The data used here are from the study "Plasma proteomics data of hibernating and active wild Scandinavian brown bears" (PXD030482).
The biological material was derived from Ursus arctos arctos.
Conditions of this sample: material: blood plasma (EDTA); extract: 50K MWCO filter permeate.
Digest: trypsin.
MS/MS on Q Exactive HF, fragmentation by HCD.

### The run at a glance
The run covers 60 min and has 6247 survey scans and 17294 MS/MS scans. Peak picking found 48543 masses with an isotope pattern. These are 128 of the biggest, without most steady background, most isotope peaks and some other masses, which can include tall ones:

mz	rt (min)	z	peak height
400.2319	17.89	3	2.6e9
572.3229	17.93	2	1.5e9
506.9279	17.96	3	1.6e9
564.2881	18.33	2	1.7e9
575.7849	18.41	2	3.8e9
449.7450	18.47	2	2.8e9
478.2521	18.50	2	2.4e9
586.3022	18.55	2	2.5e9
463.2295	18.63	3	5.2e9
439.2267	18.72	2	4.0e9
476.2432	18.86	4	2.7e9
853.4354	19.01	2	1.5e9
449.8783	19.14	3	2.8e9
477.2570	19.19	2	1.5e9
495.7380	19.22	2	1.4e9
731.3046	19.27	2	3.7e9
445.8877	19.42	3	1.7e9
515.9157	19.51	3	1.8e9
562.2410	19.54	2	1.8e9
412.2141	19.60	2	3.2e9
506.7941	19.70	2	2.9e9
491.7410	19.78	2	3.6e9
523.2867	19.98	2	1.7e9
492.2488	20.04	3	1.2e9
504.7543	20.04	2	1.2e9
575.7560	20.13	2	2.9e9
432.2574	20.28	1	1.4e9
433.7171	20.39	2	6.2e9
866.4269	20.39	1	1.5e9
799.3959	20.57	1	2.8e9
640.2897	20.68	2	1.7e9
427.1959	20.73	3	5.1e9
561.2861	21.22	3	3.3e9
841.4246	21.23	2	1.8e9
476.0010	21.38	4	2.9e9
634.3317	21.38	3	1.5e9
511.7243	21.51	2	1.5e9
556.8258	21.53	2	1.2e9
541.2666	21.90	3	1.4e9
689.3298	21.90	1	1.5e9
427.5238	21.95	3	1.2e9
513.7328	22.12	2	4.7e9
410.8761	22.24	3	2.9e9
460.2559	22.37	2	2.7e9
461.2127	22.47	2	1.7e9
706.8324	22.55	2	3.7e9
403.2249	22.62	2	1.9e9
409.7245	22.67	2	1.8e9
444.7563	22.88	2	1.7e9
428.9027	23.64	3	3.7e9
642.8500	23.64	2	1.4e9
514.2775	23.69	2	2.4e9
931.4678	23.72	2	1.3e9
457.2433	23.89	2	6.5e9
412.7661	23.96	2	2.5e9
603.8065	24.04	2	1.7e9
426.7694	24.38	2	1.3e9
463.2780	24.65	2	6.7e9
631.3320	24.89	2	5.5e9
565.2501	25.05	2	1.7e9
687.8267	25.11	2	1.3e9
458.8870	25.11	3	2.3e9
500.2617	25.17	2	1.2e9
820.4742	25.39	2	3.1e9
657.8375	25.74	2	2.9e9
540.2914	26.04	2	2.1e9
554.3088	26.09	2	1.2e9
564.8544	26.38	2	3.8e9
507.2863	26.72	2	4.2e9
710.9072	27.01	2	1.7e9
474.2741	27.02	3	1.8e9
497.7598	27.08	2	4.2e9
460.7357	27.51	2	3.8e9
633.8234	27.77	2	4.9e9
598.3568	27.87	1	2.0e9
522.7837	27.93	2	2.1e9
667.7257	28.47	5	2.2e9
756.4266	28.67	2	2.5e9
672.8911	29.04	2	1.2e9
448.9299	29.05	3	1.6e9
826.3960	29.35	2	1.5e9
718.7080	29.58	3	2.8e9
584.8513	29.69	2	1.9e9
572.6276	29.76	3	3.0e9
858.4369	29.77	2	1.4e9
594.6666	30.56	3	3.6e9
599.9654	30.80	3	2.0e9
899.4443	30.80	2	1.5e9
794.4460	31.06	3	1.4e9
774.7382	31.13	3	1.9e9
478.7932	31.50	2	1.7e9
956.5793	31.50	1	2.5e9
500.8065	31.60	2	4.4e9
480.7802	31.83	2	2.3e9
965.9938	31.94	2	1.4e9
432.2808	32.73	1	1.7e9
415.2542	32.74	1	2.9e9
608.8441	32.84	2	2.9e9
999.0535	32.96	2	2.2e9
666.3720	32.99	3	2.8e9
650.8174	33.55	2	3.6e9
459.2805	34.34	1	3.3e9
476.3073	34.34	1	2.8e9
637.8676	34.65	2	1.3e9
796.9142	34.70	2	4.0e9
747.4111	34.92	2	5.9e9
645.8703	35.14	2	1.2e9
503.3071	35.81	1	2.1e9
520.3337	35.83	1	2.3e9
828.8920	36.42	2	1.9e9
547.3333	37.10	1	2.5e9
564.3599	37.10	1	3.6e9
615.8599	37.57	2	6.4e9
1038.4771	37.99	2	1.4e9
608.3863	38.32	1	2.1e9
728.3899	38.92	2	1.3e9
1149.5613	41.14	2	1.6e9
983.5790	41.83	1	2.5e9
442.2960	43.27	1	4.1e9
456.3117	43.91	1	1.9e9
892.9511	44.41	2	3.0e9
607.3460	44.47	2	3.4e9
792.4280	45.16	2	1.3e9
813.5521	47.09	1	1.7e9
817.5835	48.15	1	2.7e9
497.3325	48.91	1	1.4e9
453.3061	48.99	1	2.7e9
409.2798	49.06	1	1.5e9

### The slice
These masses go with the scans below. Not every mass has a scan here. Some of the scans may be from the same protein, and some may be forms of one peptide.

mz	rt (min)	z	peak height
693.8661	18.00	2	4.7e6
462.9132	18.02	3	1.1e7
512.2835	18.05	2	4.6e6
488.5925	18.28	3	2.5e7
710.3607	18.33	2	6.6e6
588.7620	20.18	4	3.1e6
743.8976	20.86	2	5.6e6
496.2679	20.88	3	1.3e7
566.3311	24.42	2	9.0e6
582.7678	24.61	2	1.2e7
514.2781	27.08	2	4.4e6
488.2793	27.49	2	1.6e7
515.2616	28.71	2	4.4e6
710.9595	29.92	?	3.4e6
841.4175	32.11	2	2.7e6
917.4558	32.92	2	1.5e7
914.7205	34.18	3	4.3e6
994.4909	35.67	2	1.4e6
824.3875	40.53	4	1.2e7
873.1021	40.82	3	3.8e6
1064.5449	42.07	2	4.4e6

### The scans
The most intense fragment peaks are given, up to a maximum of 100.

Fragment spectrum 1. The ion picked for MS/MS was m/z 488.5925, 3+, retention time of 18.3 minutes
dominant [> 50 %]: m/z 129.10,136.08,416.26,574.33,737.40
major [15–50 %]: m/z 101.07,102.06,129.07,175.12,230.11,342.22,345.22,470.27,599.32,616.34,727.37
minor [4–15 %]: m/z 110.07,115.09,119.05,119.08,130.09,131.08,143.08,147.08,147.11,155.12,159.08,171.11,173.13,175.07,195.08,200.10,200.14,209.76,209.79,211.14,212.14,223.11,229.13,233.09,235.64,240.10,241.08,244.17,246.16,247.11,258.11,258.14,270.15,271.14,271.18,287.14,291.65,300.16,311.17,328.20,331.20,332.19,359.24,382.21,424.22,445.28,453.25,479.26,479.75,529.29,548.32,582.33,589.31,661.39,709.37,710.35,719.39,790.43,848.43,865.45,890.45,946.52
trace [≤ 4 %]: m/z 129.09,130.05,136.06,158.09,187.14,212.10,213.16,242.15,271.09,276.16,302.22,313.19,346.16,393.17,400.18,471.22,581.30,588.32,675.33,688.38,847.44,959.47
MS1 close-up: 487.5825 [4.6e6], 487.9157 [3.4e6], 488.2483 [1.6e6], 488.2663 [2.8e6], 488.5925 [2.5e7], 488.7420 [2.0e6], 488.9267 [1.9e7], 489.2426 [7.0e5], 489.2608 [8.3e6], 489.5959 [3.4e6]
Fragment matches: 175.12 y1 +R, 246.16 y2 +A, 345.22 y3 +V, 416.26 y4 +A, 574.33 y6 +SA, 737.40 y7 +Y, 865.45 y8 +Q, 200.14 b2 +KA, 271.18 b3 +A, 342.22 b4 +A, 470.27 b5 +Q, 235.64 b5(2+), 599.32 b6 +E, 300.16 b6(2+), 727.37 b7 +Q, 890.45 b8 +Y, 158.09 y1-17, 229.13 y2-17, 328.20 y3-17, 847.44 y8-18, 848.43 y8-17, 424.22 y8-18(2+), 453.25 b5-17, 581.30 b6-18, 291.65 b6-17(2+), 709.37 b7-18, 710.35 b7-17, 115.09 AA-28 internal, 131.08 SA-28 internal, 143.08 AA internal, 159.08 SA internal, 171.11 AV internal, 200.10 AQ internal, 212.10 SAA-18 internal, 230.11 SAA internal, 240.10 QE-18 internal, 242.15 AAV internal, 258.11 QE internal, 271.14 AAQ internal, 313.19 AAVA internal, 393.17 YSAA internal, 101.07 imm Q, 102.06 imm E, 136.08 imm Y
Peptide matches:
1) KAAAQEQYSAAVAR	secure, 99%
Protein: Inter-alpha-trypsin inhibitor heavy chain H4 isoform X5 (ITIH4, A0A384D4B0, Ursus maritimus)

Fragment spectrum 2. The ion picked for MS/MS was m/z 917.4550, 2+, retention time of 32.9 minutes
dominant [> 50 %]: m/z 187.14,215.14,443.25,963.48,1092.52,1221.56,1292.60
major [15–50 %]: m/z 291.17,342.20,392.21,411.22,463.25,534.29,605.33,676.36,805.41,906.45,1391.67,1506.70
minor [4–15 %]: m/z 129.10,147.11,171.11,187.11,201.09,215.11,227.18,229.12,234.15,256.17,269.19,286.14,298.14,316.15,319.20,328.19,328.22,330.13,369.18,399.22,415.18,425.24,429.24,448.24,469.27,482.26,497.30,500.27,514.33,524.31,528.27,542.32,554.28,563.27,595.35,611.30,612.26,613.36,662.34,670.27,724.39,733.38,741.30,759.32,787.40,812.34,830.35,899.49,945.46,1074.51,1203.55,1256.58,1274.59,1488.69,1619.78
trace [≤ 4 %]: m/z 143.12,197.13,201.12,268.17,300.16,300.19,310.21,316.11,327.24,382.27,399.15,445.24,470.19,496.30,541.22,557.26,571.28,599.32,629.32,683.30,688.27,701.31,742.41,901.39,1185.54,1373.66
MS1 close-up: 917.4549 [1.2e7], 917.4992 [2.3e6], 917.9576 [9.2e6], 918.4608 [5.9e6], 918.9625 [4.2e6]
Fragment matches: 147.11 y1 +K, 234.15 y2 +S, 291.17 y3 +G, 392.21 y4 +T, 463.25 y5 +A, 534.29 y6 +A, 605.33 y7 +A, 676.36 y8 +A, 805.41 y9 +E, 906.45 y10 +T, 963.48 y11 +G, 1092.52 y12 +E, 1221.56 y13 +E, 1292.60 y14 +A, 1391.67 y15 +V, 1506.70 y16 +D, 1619.78 y17 +L, 215.14 b2 +TL, 328.22 b3 +L, 443.25 b4 +D, 542.32 b5 +V, 613.36 b6 +A, 129.10 y1-18, 445.24 y5-18, 787.40 y9-18, 945.46 y11-18, 1074.51 y12-18, 1203.55 y13-18, 1274.59 y14-18, 1373.66 y15-18, 1488.69 y16-18, 197.13 b2-18, 310.21 b3-18, 425.24 b4-18, 524.31 b5-18, 595.35 b6-18, 724.39 b7-18, 187.14 a2, 143.12 VA-28 internal, 171.11 VA internal, 201.09 AE internal, 201.12 LD-28 internal, 227.18 LL internal, 229.12 LD internal, 286.14 DVA internal, 300.16 VAE internal, 316.11 EEG internal, 328.19 LDV internal, 330.13 AEE internal, 342.20 LLD internal, 399.22 LDVA internal
Peptide matches:
1) TLLDVAEEGTEAAAATGSK	secure, 99%
Protein: Alpha-1-antichymotrypsin isoform X1 (SERPINA3, A0A384CNB1, Ursus maritimus)

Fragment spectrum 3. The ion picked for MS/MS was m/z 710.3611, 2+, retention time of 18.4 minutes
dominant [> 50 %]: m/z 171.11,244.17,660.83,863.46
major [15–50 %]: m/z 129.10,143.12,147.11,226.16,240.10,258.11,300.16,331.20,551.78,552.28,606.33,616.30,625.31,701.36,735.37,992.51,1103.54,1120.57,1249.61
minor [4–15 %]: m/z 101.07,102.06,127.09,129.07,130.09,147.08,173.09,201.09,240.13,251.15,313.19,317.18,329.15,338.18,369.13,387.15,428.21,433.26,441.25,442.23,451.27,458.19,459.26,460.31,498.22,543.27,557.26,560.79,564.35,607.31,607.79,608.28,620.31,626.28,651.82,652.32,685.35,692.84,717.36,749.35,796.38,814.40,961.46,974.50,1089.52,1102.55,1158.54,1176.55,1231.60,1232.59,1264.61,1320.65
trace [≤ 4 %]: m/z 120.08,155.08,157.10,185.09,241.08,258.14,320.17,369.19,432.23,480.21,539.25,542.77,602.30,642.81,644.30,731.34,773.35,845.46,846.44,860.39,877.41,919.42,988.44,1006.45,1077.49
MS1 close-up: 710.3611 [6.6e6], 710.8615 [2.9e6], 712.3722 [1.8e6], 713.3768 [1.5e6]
Fragment matches: 147.11 y1 +K, 244.17 y2 +P, 331.20 y3 +S, 459.26 y4 +Q, 606.33 y5 +F, 735.37 y6 +E, 863.46 y7 +K, 432.23 y7(2+), 992.51 y8 +E, 1120.57 y9 +Q, 560.79 y9(2+), 1249.61 y10 +E, 625.31 y10(2+), 1320.65 y11 +A, 660.83 y11(2+), 171.11 b2 +VA, 300.16 b3 +E, 428.21 b4 +Q, 557.26 b5 +E, 685.35 b6 +K, 814.40 b7 +E, 961.46 b8 +F, 1089.52 b9 +Q, 1176.55 b10 +S, 129.10 y1-18, 130.09 y1-17, 226.16 y2-18, 313.19 y3-18, 441.25 y4-18, 442.23 y4-17, 717.36 y6-18, 845.46 y7-18, 846.44 y7-17, 974.50 y8-18, 1102.55 y9-18, 1103.54 y9-17, 551.78 y9-18(2+), 552.28 y9-17(2+), 1231.60 y10-18, 1232.59 y10-17, 616.30 y10-18(2+), 651.82 y11-18(2+), 652.32 y11-17(2+), 539.25 b5-18, 796.38 b7-18, 1158.54 b10-18, 143.12 a2, 701.36 parent-18(2+), 157.10 SP-28 internal, 173.09 AE-28 internal, 185.09 SP internal, 201.09 AE internal, 240.10 EQ-18 internal, 240.13 EK-18 internal, 258.11 EQ internal, 258.14 EK internal, 329.15 AEQ internal, 387.15 EQE internal, 458.19 AEQE internal, 101.07 imm Q, 102.06 imm E, 120.08 imm F
Peptide matches:
1) VAEQEKEFQSPK	secure, 99%
Protein: Inter-alpha-trypsin inhibitor heavy chain H4 isoform X5 (ITIH4, A0A384D4B0, Ursus maritimus)

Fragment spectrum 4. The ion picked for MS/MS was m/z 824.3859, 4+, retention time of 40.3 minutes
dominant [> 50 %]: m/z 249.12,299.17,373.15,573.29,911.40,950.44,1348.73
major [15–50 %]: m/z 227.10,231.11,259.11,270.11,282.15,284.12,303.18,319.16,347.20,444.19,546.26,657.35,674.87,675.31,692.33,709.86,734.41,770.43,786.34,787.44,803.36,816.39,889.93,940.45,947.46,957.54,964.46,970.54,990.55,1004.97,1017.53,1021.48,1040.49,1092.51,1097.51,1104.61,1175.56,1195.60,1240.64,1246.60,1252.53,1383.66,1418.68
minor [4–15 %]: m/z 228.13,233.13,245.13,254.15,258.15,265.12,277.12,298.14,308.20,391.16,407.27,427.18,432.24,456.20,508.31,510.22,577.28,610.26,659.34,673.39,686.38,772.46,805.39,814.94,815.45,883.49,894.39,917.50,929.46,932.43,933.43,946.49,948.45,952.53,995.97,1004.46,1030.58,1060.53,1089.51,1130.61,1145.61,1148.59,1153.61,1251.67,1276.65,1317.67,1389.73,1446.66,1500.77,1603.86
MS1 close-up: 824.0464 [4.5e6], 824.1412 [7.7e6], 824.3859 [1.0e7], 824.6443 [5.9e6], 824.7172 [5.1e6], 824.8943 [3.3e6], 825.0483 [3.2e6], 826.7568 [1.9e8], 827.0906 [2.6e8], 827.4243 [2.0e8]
Fragment matches: none made
Peptide matches: no peptide assigned
Part of the spectrum fits: QGIPFFGQVQLLDGK, charge 2, m/z 823.95; its peaks: 299.17 b3, 319.16 y3, 772.46 y7, 957.54 y9, 1104.61 y10, 1251.67 y11, 1348.73 y12

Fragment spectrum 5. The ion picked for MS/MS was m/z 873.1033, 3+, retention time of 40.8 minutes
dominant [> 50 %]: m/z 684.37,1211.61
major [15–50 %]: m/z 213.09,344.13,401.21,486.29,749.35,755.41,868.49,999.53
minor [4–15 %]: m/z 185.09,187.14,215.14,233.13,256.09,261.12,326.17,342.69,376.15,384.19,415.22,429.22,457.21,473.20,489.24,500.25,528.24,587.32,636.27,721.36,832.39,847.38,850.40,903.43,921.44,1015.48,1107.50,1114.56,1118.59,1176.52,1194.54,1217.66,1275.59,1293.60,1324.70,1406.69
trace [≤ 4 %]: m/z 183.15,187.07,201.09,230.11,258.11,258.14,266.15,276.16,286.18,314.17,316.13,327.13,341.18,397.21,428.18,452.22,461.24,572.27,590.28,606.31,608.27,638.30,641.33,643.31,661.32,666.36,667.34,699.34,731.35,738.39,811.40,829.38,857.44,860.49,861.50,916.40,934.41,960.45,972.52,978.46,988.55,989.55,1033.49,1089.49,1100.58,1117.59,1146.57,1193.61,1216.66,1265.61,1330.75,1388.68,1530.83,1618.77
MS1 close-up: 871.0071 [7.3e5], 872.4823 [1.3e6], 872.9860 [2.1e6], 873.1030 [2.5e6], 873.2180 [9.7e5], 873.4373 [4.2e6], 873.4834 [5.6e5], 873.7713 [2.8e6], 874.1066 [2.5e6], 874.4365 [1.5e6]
Fragment matches: 401.21 y3 +PER, 587.32 y5 +SV, 684.37 y6 +P, 342.69 y6(2+), 755.41 y7 +A, 868.49 y8 +L, 999.53 y9 +M, 1114.56 y10 +D, 1211.61 y11 +P, 606.31 y11(2+), 1324.70 y12 +L, 261.12 b2 +PY, 473.20 b4 +PD, 636.27 b5 +Y, 749.35 b6 +L, 850.40 b7 +T, 921.44 b8 +A, 978.46 b9 +G, 1107.50 b10 +E, 1194.54 b11 +S, 1293.60 b12 +V, 1406.69 b13 +L, 1618.77 b15 +PD, 384.19 y3-17, 666.36 y6-18, 667.34 y6-17, 1193.61 y11-18, 731.35 b6-18, 832.39 b7-18, 903.43 b8-18, 960.45 b9-18, 1089.49 b10-18, 1176.52 b11-18, 1275.59 b12-18, 1388.68 b13-18, 233.13 a2, 608.27 a5, 721.36 a6, 1265.61 a12, 185.09 PS internal, 187.07 GE internal, 187.14 LT-28 internal, 213.09 PD internal, 215.14 LT internal, 230.11 TAG internal, 258.11 AGE internal, 286.18 LTA internal, 326.17 LPD internal, 344.13 PDM internal, 376.15 YPD internal, 457.21 LPDM internal, 489.24 PDYL internal, 590.28 PDYLT internal, 661.32 PDYLTA internal
Peptide matches:
1) PYPDYLTAGESVLPDMLAPSVPER	secure, 99%
Protein: Inter-alpha-trypsin inhibitor heavy chain H4 isoform X5 (ITIH4, A0A384D4B0, Ursus maritimus)

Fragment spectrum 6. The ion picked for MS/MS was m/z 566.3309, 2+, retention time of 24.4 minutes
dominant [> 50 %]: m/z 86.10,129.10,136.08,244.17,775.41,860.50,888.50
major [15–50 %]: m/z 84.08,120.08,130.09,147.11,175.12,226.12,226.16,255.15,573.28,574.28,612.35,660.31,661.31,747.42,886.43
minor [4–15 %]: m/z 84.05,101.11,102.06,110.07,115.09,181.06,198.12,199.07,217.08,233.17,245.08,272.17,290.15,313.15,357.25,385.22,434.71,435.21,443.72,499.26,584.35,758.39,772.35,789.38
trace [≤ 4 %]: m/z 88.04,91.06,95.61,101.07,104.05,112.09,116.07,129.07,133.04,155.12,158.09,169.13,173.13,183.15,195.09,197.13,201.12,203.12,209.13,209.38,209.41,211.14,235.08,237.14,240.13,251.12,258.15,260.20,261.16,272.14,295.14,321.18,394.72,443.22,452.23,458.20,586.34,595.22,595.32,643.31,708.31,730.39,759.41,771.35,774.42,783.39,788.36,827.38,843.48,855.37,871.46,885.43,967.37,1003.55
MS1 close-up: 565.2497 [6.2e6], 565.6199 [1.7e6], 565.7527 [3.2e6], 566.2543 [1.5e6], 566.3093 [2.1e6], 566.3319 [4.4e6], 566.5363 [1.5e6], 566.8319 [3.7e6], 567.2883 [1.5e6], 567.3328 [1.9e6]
Fragment matches: 147.11 y1 +K, 244.17 y2 +P, 357.25 y3 +L, 385.22 b3 +RID, 499.26 b4 +N, 612.35 b5 +L, 775.41 b6 +Y, 888.50 b7 +L, 129.10 y1-18, 130.09 y1-17, 226.16 y2-18, 595.32 b5-17, 758.39 b6-17, 871.46 b7-17, 584.35 a5, 747.42 a6, 860.50 a7, 183.15 LP-28 internal, 211.14 LP internal, 84.08 imm K-17, 86.10 imm L/I, 88.04 imm D, 101.11 imm K, 112.09 imm R-17, 136.08 imm Y
Peptide matches:
1) RIDNLYLPK	secure, 99%
Protein: Alpha-1-antichymotrypsin isoform X1 (SERPINA3, A0A384CNB1, Ursus maritimus)

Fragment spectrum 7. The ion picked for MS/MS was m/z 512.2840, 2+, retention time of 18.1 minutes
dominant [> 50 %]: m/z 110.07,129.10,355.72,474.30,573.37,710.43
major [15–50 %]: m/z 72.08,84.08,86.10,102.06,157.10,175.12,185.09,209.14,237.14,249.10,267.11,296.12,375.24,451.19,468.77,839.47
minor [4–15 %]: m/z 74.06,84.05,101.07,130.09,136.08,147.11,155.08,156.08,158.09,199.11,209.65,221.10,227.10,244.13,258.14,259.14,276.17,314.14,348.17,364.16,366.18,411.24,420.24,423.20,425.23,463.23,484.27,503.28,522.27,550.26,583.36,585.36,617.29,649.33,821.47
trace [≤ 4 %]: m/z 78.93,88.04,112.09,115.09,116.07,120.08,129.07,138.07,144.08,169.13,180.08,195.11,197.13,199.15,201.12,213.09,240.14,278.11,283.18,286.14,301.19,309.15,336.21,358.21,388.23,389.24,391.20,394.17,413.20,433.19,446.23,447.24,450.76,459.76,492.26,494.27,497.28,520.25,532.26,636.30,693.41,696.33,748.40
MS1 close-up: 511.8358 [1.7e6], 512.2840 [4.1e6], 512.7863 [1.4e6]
Fragment matches: 175.12 y1 +R, 276.17 y2 +T, 375.24 y3 +V, 474.30 y4 +V, 573.37 y5 +V, 710.43 y6 +H, 355.72 y6(2+), 839.47 y7 +E, 420.24 y7(2+), 468.77 y8(2+) +P, 185.09 b2 +SP, 314.14 b3 +E, 451.19 b4 +H, 550.26 b5 +V, 649.33 b6 +V, 748.40 b7 +V, 425.23 b8(2+) +T, 158.09 y1-17, 259.14 y2-17, 358.21 y3-17, 693.41 y6-17, 821.47 y7-18, 411.24 y7-18(2+), 459.76 y8-18(2+), 296.12 b3-18, 433.19 b4-18, 532.26 b5-18, 157.10 a2, 286.14 a3, 423.20 a4, 522.27 a5, 199.11 PE-28 internal, 199.15 VV internal, 201.12 VT internal, 209.14 HV-28 internal, 227.10 PE internal, 237.14 HV internal, 249.10 EH-18 internal, 267.11 EH internal, 336.21 HVV internal, 348.17 EHV-18 internal, 364.16 PEH internal, 366.18 EHV internal, 463.23 PEHV internal, 72.08 imm V, 74.06 imm T, 84.05 imm E-18, 102.06 imm E, 110.07 imm H, 112.09 imm R-17
Peptide matches:
1) SPEHVVVTR	secure, 99%
Protein: Inter-alpha-trypsin inhibitor heavy chain H4 isoform X5 (ITIH4, A0A384D4B0, Ursus maritimus)

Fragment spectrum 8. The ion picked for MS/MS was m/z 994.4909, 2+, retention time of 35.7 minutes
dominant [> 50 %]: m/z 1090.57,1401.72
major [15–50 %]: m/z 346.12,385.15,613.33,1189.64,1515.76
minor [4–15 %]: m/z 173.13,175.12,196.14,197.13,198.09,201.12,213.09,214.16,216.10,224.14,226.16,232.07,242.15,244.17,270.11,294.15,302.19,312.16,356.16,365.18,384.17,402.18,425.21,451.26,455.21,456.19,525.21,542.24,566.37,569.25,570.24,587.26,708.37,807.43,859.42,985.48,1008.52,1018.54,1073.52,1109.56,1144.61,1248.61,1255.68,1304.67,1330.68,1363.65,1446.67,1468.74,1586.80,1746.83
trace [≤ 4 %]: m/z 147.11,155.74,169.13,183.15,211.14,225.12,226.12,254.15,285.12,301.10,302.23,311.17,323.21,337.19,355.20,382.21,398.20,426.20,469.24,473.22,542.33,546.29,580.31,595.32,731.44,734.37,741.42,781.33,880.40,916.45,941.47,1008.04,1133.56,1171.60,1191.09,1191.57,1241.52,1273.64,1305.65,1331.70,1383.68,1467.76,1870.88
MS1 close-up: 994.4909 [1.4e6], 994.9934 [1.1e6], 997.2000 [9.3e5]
Fragment matches: 175.12 y1 +R, 451.26 y3 +YI, 580.31 y4 +E, 708.37 y5 +Q, 807.43 y6 +V, 1090.57 y8 +PW, 1189.64 y9 +V, 595.32 y9(2+), 1304.67 y10 +D, 1401.72 y11 +P, 1515.76 y12 +N, 1586.80 y13 +A, 1746.83 y14 +C[Carbamidomethyl], 242.15 b2 +QI, 402.18 b3 +C[Carbamidomethyl], 473.22 b4 +A, 587.26 b5 +N, 224.14 b2-18, 225.12 b2-17, 384.17 b3-18, 385.15 b3-17, 455.21 b4-18, 456.19 b4-17, 569.25 b5-18, 570.24 b5-17, 781.33 b7-18, 880.40 b8-18, 214.16 a2, 985.48 parent-18(2+), 169.13 VP-28 internal, 197.13 VP internal, 213.09 PD internal, 232.07 C[Carbamidomethyl]A internal, 312.16 PDV internal, 346.12 C[Carbamidomethyl]AN internal, 426.20 NPDV internal
Peptide matches:
1) QIC[Carbamidomethyl]ANPDVPWVQEYIR	secure, 99%
Protein: Chemokine interleukin-8-like domain-containing protein (LOC123776927, A0A452QK33, Ursus americanus)

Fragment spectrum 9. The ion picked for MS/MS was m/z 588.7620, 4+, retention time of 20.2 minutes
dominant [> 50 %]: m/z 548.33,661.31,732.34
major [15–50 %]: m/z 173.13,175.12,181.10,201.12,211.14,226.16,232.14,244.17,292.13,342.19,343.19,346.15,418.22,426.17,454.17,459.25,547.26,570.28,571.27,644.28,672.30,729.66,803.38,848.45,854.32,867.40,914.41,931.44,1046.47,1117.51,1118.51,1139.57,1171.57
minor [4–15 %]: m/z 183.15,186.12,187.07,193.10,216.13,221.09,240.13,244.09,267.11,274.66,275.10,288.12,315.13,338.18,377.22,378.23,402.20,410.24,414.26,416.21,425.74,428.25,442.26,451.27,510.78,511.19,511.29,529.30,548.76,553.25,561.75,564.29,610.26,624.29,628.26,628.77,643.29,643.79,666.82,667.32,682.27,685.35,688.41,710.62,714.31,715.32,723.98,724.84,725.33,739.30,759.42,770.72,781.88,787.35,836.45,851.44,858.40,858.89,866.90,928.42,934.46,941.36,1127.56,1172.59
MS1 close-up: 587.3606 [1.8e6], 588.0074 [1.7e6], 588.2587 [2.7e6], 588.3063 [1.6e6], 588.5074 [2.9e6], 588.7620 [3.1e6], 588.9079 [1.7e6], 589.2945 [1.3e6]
Fragment matches: 175.12 y1 +R, 232.14 y2 +G, 418.22 y3 +W, 547.26 y4 +E, 661.31 y5 +N, 732.34 y6 +A, 803.38 y7 +A, 402.20 y7(2+), 931.44 y8 +Q, 1046.47 y9 +D, 1117.51 y10 +A, 666.82 y12(2+) +SK, 866.90 y16(2+), 221.09 b2 +YG, 644.28 y5-17, 715.32 y6-17, 914.41 y8-17, 858.40 y16-17(2+), 193.10 a2, 315.13 ADQ internal, 667.32 y12(2+)+i, 867.40 y16(2+)+i, 1118.51 y10+i
Peptide matches:
1) YGDSGHGVEDSKADQAANEWGR picked at isotope +3	secure, 99%
Protein: Serum amyloid A protein (LOC103659450, A0A384BRG5, Ursus maritimus)

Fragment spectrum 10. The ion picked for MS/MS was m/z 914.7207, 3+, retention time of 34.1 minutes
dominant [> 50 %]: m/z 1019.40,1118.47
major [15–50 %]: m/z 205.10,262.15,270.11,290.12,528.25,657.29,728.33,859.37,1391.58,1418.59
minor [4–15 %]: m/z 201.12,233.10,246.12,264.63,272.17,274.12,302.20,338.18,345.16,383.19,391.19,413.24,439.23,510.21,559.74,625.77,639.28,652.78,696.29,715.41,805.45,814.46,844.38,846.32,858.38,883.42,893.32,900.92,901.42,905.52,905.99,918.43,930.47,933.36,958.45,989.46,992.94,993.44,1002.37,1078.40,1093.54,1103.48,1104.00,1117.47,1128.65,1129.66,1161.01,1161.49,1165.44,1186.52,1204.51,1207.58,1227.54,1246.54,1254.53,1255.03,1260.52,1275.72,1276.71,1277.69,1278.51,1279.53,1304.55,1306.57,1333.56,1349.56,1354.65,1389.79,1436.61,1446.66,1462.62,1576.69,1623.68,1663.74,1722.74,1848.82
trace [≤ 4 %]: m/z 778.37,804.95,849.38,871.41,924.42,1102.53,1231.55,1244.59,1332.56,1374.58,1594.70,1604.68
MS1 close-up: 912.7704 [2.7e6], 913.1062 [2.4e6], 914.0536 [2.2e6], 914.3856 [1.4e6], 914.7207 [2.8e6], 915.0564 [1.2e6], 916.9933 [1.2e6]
Fragment matches: 262.15 y2 +SR, 391.19 y3 +E, 528.25 y4 +H, 264.63 y4(2+), 657.29 y5 +E, 728.33 y6 +A, 859.37 y7 +M, 1019.40 y8 +C[Carbamidomethyl], 510.21 y8(2+), 1118.47 y9 +V, 559.74 y9(2+), 1304.55 y10 +W, 652.78 y10(2+), 1391.58 y11 +S, 696.29 y11(2+), 1462.62 y12 +A, 924.42 y16(2+), 992.94 y17(2+) +H, 1254.53 y22(2+), 233.10 b2 +TM, 290.12 b3 +G, 893.32 b8, 1078.40 b10 +GQ, 1165.44 b11 +S, 1278.51 b12 +L, 1349.56 b13 +A, 1436.61 b14 +S, 639.28 y5-18, 1002.37 y8-17, 1260.52 b12-18, 1418.59 b14-18, 1604.68 b15-18, 205.10 a2, 201.12 SL internal, 246.12 SW-28 internal, 274.12 SW internal, 345.16 ASW internal, 993.44 y17(2+)+i, 1255.03 y22(2+)+i
Peptide matches:
1) TMGMDGYHGQSLASWVC[Carbamidomethyl]MAEHESR picked at isotope +2	secure, 99%
Protein: Glycosyl hydrolases family 22 (GH22) domain-containing protein (LOC123794798, A0A452SSC5, Ursus americanus)

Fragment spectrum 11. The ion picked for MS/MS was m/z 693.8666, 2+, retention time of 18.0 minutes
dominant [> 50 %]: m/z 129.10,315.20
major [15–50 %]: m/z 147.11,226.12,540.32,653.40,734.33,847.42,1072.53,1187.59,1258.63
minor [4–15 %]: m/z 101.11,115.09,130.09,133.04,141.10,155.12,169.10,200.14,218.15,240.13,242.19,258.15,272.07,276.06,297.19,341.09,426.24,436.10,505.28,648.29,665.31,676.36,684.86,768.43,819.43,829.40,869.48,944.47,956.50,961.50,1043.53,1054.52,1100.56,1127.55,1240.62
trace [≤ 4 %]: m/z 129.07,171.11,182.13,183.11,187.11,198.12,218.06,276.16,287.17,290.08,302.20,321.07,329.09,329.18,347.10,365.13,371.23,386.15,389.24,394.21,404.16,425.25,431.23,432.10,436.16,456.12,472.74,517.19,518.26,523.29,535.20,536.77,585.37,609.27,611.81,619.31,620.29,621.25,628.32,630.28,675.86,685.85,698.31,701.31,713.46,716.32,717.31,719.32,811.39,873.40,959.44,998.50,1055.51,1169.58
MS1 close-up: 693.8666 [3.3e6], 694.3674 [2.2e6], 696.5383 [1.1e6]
Fragment matches: 147.11 y1 +K, 218.15 y2 +A, 315.20 y3 +P, 540.32 y5 +PQ, 653.40 y6 +L, 768.43 y7 +D, 869.48 y8 +T, 956.50 y9 +S, 1043.53 y10 +S, 1100.56 y11 +G, 1187.59 y12 +S, 1258.63 y13 +A, 200.14 b2 +KA, 287.17 b3 +S, 431.23 b5 +GS, 518.26 b6 +S, 619.31 b7 +T, 734.33 b8 +D, 847.42 b9 +L, 944.47 b10 +P, 472.74 b10(2+), 1072.53 b11 +Q, 536.77 b11(2+), 1169.58 b12 +P, 1240.62 b13 +A, 129.10 y1-18, 130.09 y1-17, 297.19 y3-18, 425.25 y4-18, 426.24 y4-17, 523.29 y5-17, 182.13 b2-18, 183.11 b2-17, 716.32 b8-18, 717.31 b8-17, 829.40 b9-18, 1054.52 b11-18, 1055.51 b11-17, 611.81 b13-18(2+), 101.11 a1, 819.43 a9, 684.86 parent-18(2+), 141.10 PA-28 internal, 169.10 PA internal, 198.12 PQ-28 internal, 226.12 PQ internal, 394.21 PQPA internal
Peptide matches:
1) KASGSSTDLPQPAK	secure, 99%
Protein: Inter-alpha-trypsin inhibitor heavy chain H4 isoform X5 (ITIH4, A0A384D4B0, Ursus maritimus)

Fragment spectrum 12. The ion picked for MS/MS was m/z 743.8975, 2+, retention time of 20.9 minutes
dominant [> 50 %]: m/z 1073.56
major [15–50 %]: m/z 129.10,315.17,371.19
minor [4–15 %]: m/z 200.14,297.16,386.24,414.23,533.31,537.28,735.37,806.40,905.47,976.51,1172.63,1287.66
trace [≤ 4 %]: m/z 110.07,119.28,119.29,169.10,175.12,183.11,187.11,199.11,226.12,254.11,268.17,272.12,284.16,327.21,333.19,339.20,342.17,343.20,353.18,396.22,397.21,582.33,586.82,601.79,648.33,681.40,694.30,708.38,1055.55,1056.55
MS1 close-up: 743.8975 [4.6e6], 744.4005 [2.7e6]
Fragment matches: 175.12 y1 +R, 333.19 y3 +TG, 533.31 y5 +SI, 648.33 y6 +D, 735.37 y7 +S, 806.40 y8 +A, 905.47 y9 +V, 976.51 y10 +A, 1073.56 y11 +P, 537.28 y11(2+), 1172.63 y12 +V, 586.82 y12(2+), 1287.66 y13 +D, 708.38 y14(2+) +K, 200.14 b2 +AK, 315.17 b3 +D, 414.23 b4 +V, 582.33 b6 +PA, 681.40 b7 +V, 1055.55 y11-18, 183.11 b2-17, 297.16 b3-18, 396.22 b4-18, 397.21 b4-17, 386.24 a4, 169.10 PA internal, 268.17 VPA internal, 339.20 PAVA internal, 343.20 KDV internal, 1056.55 y11-18+i
Peptide matches:
1) AKDVPAVASDSITGR	secure, 99%
Protein: Inter-alpha-trypsin inhibitor heavy chain H4 isoform X5 (ITIH4, A0A384D4B0, Ursus maritimus)

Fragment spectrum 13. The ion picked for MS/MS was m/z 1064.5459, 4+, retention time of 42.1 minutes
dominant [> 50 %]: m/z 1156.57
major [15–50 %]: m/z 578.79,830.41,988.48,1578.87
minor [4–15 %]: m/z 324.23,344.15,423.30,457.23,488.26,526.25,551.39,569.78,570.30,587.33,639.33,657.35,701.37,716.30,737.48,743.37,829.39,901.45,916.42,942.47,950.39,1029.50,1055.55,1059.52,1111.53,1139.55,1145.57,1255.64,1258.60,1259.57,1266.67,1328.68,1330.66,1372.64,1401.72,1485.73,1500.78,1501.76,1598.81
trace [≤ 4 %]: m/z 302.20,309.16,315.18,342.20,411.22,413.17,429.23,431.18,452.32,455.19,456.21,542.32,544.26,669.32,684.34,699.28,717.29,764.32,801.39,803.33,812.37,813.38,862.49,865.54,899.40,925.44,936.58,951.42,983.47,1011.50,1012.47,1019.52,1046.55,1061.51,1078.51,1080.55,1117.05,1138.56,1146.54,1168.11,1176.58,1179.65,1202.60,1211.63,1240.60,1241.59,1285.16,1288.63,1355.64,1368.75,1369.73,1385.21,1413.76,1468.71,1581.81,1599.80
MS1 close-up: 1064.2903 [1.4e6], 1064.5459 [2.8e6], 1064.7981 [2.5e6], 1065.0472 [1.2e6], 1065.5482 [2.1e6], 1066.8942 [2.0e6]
Fragment matches: 488.26 y4, 587.33 y5 +V, 701.37 y6 +N, 830.41 y7 +E, 901.45 y8 +A, 988.48 y9 +S, 1059.52 y10 +A, 1156.57 y11 +P, 578.79 y11(2+), 1255.64 y12 +V, 1578.87 y15 +PLL, 1168.11 y22(2+), 1211.63 y23(2+) +S, 1285.16 y24(2+) +F, 1328.68 y25(2+) +S, 1385.21 y26(2+) +I, 342.20 b3 +ILD, 457.23 b4 +D, 657.35 b6 +LS, 983.47 b9 +PND, 1111.53 b10 +Q, 1258.60 b11 +F, 1372.64 b12 +N, 1485.73 b13 +L, 1598.81 b14 +I, 570.30 y5-17, 684.34 y6-17, 813.38 y7-17, 1138.56 y11-18, 1139.55 y11-17, 569.78 y11-18(2+), 639.33 b6-18, 1468.71 b13-17, 429.23 a4, 315.18 WK internal, 324.23 PLL internal, 344.15 LDD internal, 423.30 PLLV internal, 431.18 DDLS internal, 452.32 KPLL internal, 456.21 PASAE internal, 716.30 PNDQFN internal
Peptide matches:
1) ILDDLSPNDQFNLISFSGDAAQWKPLLVPASAENVNQAR picked at isotope +1	probable, 95%
Protein: Inter-alpha-trypsin inhibitor heavy chain H4 isoform X5 (ITIH4, A0A384D4B0, Ursus maritimus)

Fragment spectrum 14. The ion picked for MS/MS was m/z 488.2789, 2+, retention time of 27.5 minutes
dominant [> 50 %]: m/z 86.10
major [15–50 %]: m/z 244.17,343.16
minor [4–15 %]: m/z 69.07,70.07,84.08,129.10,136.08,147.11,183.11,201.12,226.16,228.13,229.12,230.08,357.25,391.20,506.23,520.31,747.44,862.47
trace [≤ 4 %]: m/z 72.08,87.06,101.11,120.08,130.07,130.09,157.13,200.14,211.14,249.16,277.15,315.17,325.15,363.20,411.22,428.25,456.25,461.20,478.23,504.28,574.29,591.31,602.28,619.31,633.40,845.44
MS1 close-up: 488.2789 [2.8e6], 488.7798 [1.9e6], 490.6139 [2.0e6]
Relative to scan 6, the neutral mass is about 156.10 Da lighter. The peaks in common include scan 6's y1, y2 and y3. Shifted by that mass: scan 6's b3 to 229.12 (b2 here), b4 to 343.16 (b3 here), b5 to 456.25 (b4 here), b6 to 619.31 (b5 here).
Fragment matches: 147.11 y1 +K, 244.17 y2 +P, 357.25 y3 +L, 520.31 y4 +Y, 633.40 y5 +L, 747.44 y6 +N, 862.47 y7 +D, 229.12 b2 +ID, 343.16 b3 +N, 456.25 b4 +L, 619.31 b5 +Y, 129.10 y1-18, 130.09 y1-17, 226.16 y2-18, 845.44 y7-17, 325.15 b3-18, 602.28 b5-17, 201.12 a2, 315.17 a3, 428.25 a4, 591.31 a5, 200.14 NL-28 internal, 211.14 LP internal, 228.13 NL internal, 230.08 DN internal, 249.16 LY-28 internal, 277.15 LY internal, 391.20 NLY internal, 504.28 NLYL internal, 506.23 DNLY internal, 70.07 imm P, 84.08 imm K-17, 86.10 imm L/I, 87.06 imm N, 101.11 imm K, 136.08 imm Y
Peptide matches:
1) IDNLYLPK	secure, 99%
Protein: Alpha-1-antichymotrypsin isoform X1 (SERPINA3, A0A384CNB1, Ursus maritimus)

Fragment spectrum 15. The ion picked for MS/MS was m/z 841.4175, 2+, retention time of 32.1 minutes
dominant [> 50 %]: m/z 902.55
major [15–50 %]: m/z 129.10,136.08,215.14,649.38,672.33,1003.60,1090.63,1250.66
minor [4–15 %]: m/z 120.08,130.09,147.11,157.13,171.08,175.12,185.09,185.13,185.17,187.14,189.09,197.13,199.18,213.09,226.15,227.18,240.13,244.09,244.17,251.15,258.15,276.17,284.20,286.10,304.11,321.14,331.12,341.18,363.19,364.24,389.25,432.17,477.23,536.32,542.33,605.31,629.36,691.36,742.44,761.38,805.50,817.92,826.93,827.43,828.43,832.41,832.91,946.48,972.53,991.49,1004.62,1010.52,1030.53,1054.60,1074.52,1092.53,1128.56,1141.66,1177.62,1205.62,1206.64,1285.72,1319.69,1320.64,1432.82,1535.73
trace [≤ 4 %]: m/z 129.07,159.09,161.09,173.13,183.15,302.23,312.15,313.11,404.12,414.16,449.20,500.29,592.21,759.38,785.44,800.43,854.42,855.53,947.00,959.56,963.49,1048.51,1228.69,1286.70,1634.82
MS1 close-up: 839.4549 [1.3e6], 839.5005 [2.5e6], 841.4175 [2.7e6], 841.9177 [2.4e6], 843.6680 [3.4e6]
Fragment matches: 175.12 y1 +R, 276.17 y2 +T, 389.25 y3 +L, 536.32 y4 +F, 805.50 y7 +GVI, 902.55 y8 +P, 1003.60 y9 +T, 1090.63 y10 +S, 1250.66 y11 +C[Carbamidomethyl], 189.09 b2 +TS, 304.11 b3 +D, 432.17 b4 +Q, 592.21 b5 +C[Carbamidomethyl], 171.08 b2-18, 286.10 b3-18, 414.16 b4-18, 161.09 a2, 832.41 parent-18(2+), 404.12 DQC[Carbamidomethyl] internal, 120.08 imm F, 832.91 parent-18(2+)+i
Peptide matches:
1) TSDQC[Carbamidomethyl]STPGVIFLTR	secure, 99%
Protein: Chemokine interleukin-8-like domain-containing protein (LOC123776927, A0A452QK33, Ursus americanus)

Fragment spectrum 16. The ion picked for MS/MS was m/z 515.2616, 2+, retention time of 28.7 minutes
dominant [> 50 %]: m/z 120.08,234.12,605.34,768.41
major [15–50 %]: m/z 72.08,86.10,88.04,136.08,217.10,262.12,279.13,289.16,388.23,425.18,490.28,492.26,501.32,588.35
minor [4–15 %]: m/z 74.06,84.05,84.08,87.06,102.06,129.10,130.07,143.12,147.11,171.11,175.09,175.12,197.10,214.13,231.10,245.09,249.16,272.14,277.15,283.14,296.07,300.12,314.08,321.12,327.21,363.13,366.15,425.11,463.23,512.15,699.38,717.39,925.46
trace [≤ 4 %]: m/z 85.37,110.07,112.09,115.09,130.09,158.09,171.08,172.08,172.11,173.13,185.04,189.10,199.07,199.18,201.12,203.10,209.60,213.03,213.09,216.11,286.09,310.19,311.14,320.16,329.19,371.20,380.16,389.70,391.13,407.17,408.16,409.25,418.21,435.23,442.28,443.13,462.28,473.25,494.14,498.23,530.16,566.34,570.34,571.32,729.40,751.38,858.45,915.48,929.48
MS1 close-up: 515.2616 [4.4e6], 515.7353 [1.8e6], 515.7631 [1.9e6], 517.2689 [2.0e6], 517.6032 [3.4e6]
Fragment matches: 279.13 y2 +PY, 435.23 y3 +R, 492.26 y4 +G, 605.34 y5 +L, 768.41 y6 +Y, 915.48 y7 +F, 262.12 b2 +NF, 425.18 b3 +Y, 418.21 y3-17, 245.09 b2-17, 407.17 b3-18, 408.16 b3-17, 87.06 a1, 234.12 a2, 143.12 LG-28 internal, 171.11 LG internal, 214.13 GR internal, 249.16 YL-28 internal, 277.15 YL internal, 283.14 FY-28 internal, 311.14 FY internal, 327.21 LGR internal, 490.28 YLGR internal, 86.10 imm L/I, 112.09 imm R-17, 120.08 imm F, 136.08 imm Y
Peptide matches:
1) NFYLGRPY	secure, 99%
Protein: Inter-alpha-trypsin inhibitor heavy chain H4 isoform X5 (ITIH4, A0A384D4B0, Ursus maritimus)

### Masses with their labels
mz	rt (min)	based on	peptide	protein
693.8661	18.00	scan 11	KASGSSTDLPQPAK	ITIH4
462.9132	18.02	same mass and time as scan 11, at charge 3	KASGSSTDLPQPAK	ITIH4
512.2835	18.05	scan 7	SPEHVVVTR	ITIH4
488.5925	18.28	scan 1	KAAAQEQYSAAVAR	ITIH4
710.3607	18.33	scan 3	VAEQEKEFQSPK	ITIH4
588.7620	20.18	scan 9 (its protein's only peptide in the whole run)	YGDSGHGVEDSKADQAANEWGR picked at isotope +3	Serum amyloid A protein (A0A384BRG5) (rests on one peptide)
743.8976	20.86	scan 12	AKDVPAVASDSITGR	ITIH4
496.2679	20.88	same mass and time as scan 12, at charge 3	AKDVPAVASDSITGR	ITIH4
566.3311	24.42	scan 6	RIDNLYLPK	SERPINA3
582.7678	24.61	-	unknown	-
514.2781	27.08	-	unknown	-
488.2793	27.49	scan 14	IDNLYLPK	SERPINA3
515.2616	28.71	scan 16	NFYLGRPY	ITIH4
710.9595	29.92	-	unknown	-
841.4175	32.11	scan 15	TSDQC[Carbamidomethyl]STPGVIFLTR	Chemokine interleukin-8-like domain-containing protein (A0A452QK33)
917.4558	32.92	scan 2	TLLDVAEEGTEAAAATGSK	SERPINA3
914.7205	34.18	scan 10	TMGMDGYHGQSLASWVC[Carbamidomethyl]MAEHESR picked at isotope +2	Glycosyl hydrolases family 22 (GH22) domain-containing protein (A0A452SSC5)
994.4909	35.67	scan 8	QIC[Carbamidomethyl]ANPDVPWVQEYIR	Chemokine interleukin-8-like domain-containing protein (A0A452QK33)
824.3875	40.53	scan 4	unknown	-
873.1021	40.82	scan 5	PYPDYLTAGESVLPDMLAPSVPER	ITIH4
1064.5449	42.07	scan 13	ILDDLSPNDQFNLISFSGDAAQWKPLLVPASAENVNQAR picked at isotope +1	ITIH4

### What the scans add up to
- Scans 1, 3, 5, 7, 11, 12, 13 and 16: 8 peptides of Inter-alpha-trypsin inhibitor heavy chain H4 isoform X5 (ITIH4, A0A384D4B0, Ursus maritimus). These scans cover residues 98-111, 299-337, 525-536, 618-625, 664-687, 696-710, 715-728 and 811-819 of its 944 residues.
- Scans 2, 6 and 14: 3 peptides of Alpha-1-antichymotrypsin isoform X1 (SERPINA3, A0A384CNB1, Ursus maritimus). These scans cover residues 376-384 and 430-448 of its 492 residues.
- Scans 8 and 15: 2 peptides of Chemokine interleukin-8-like domain-containing protein (LOC123776927, A0A452QK33, Ursus americanus). These scans cover residues 53-67 and 71-86 of its 93 residues.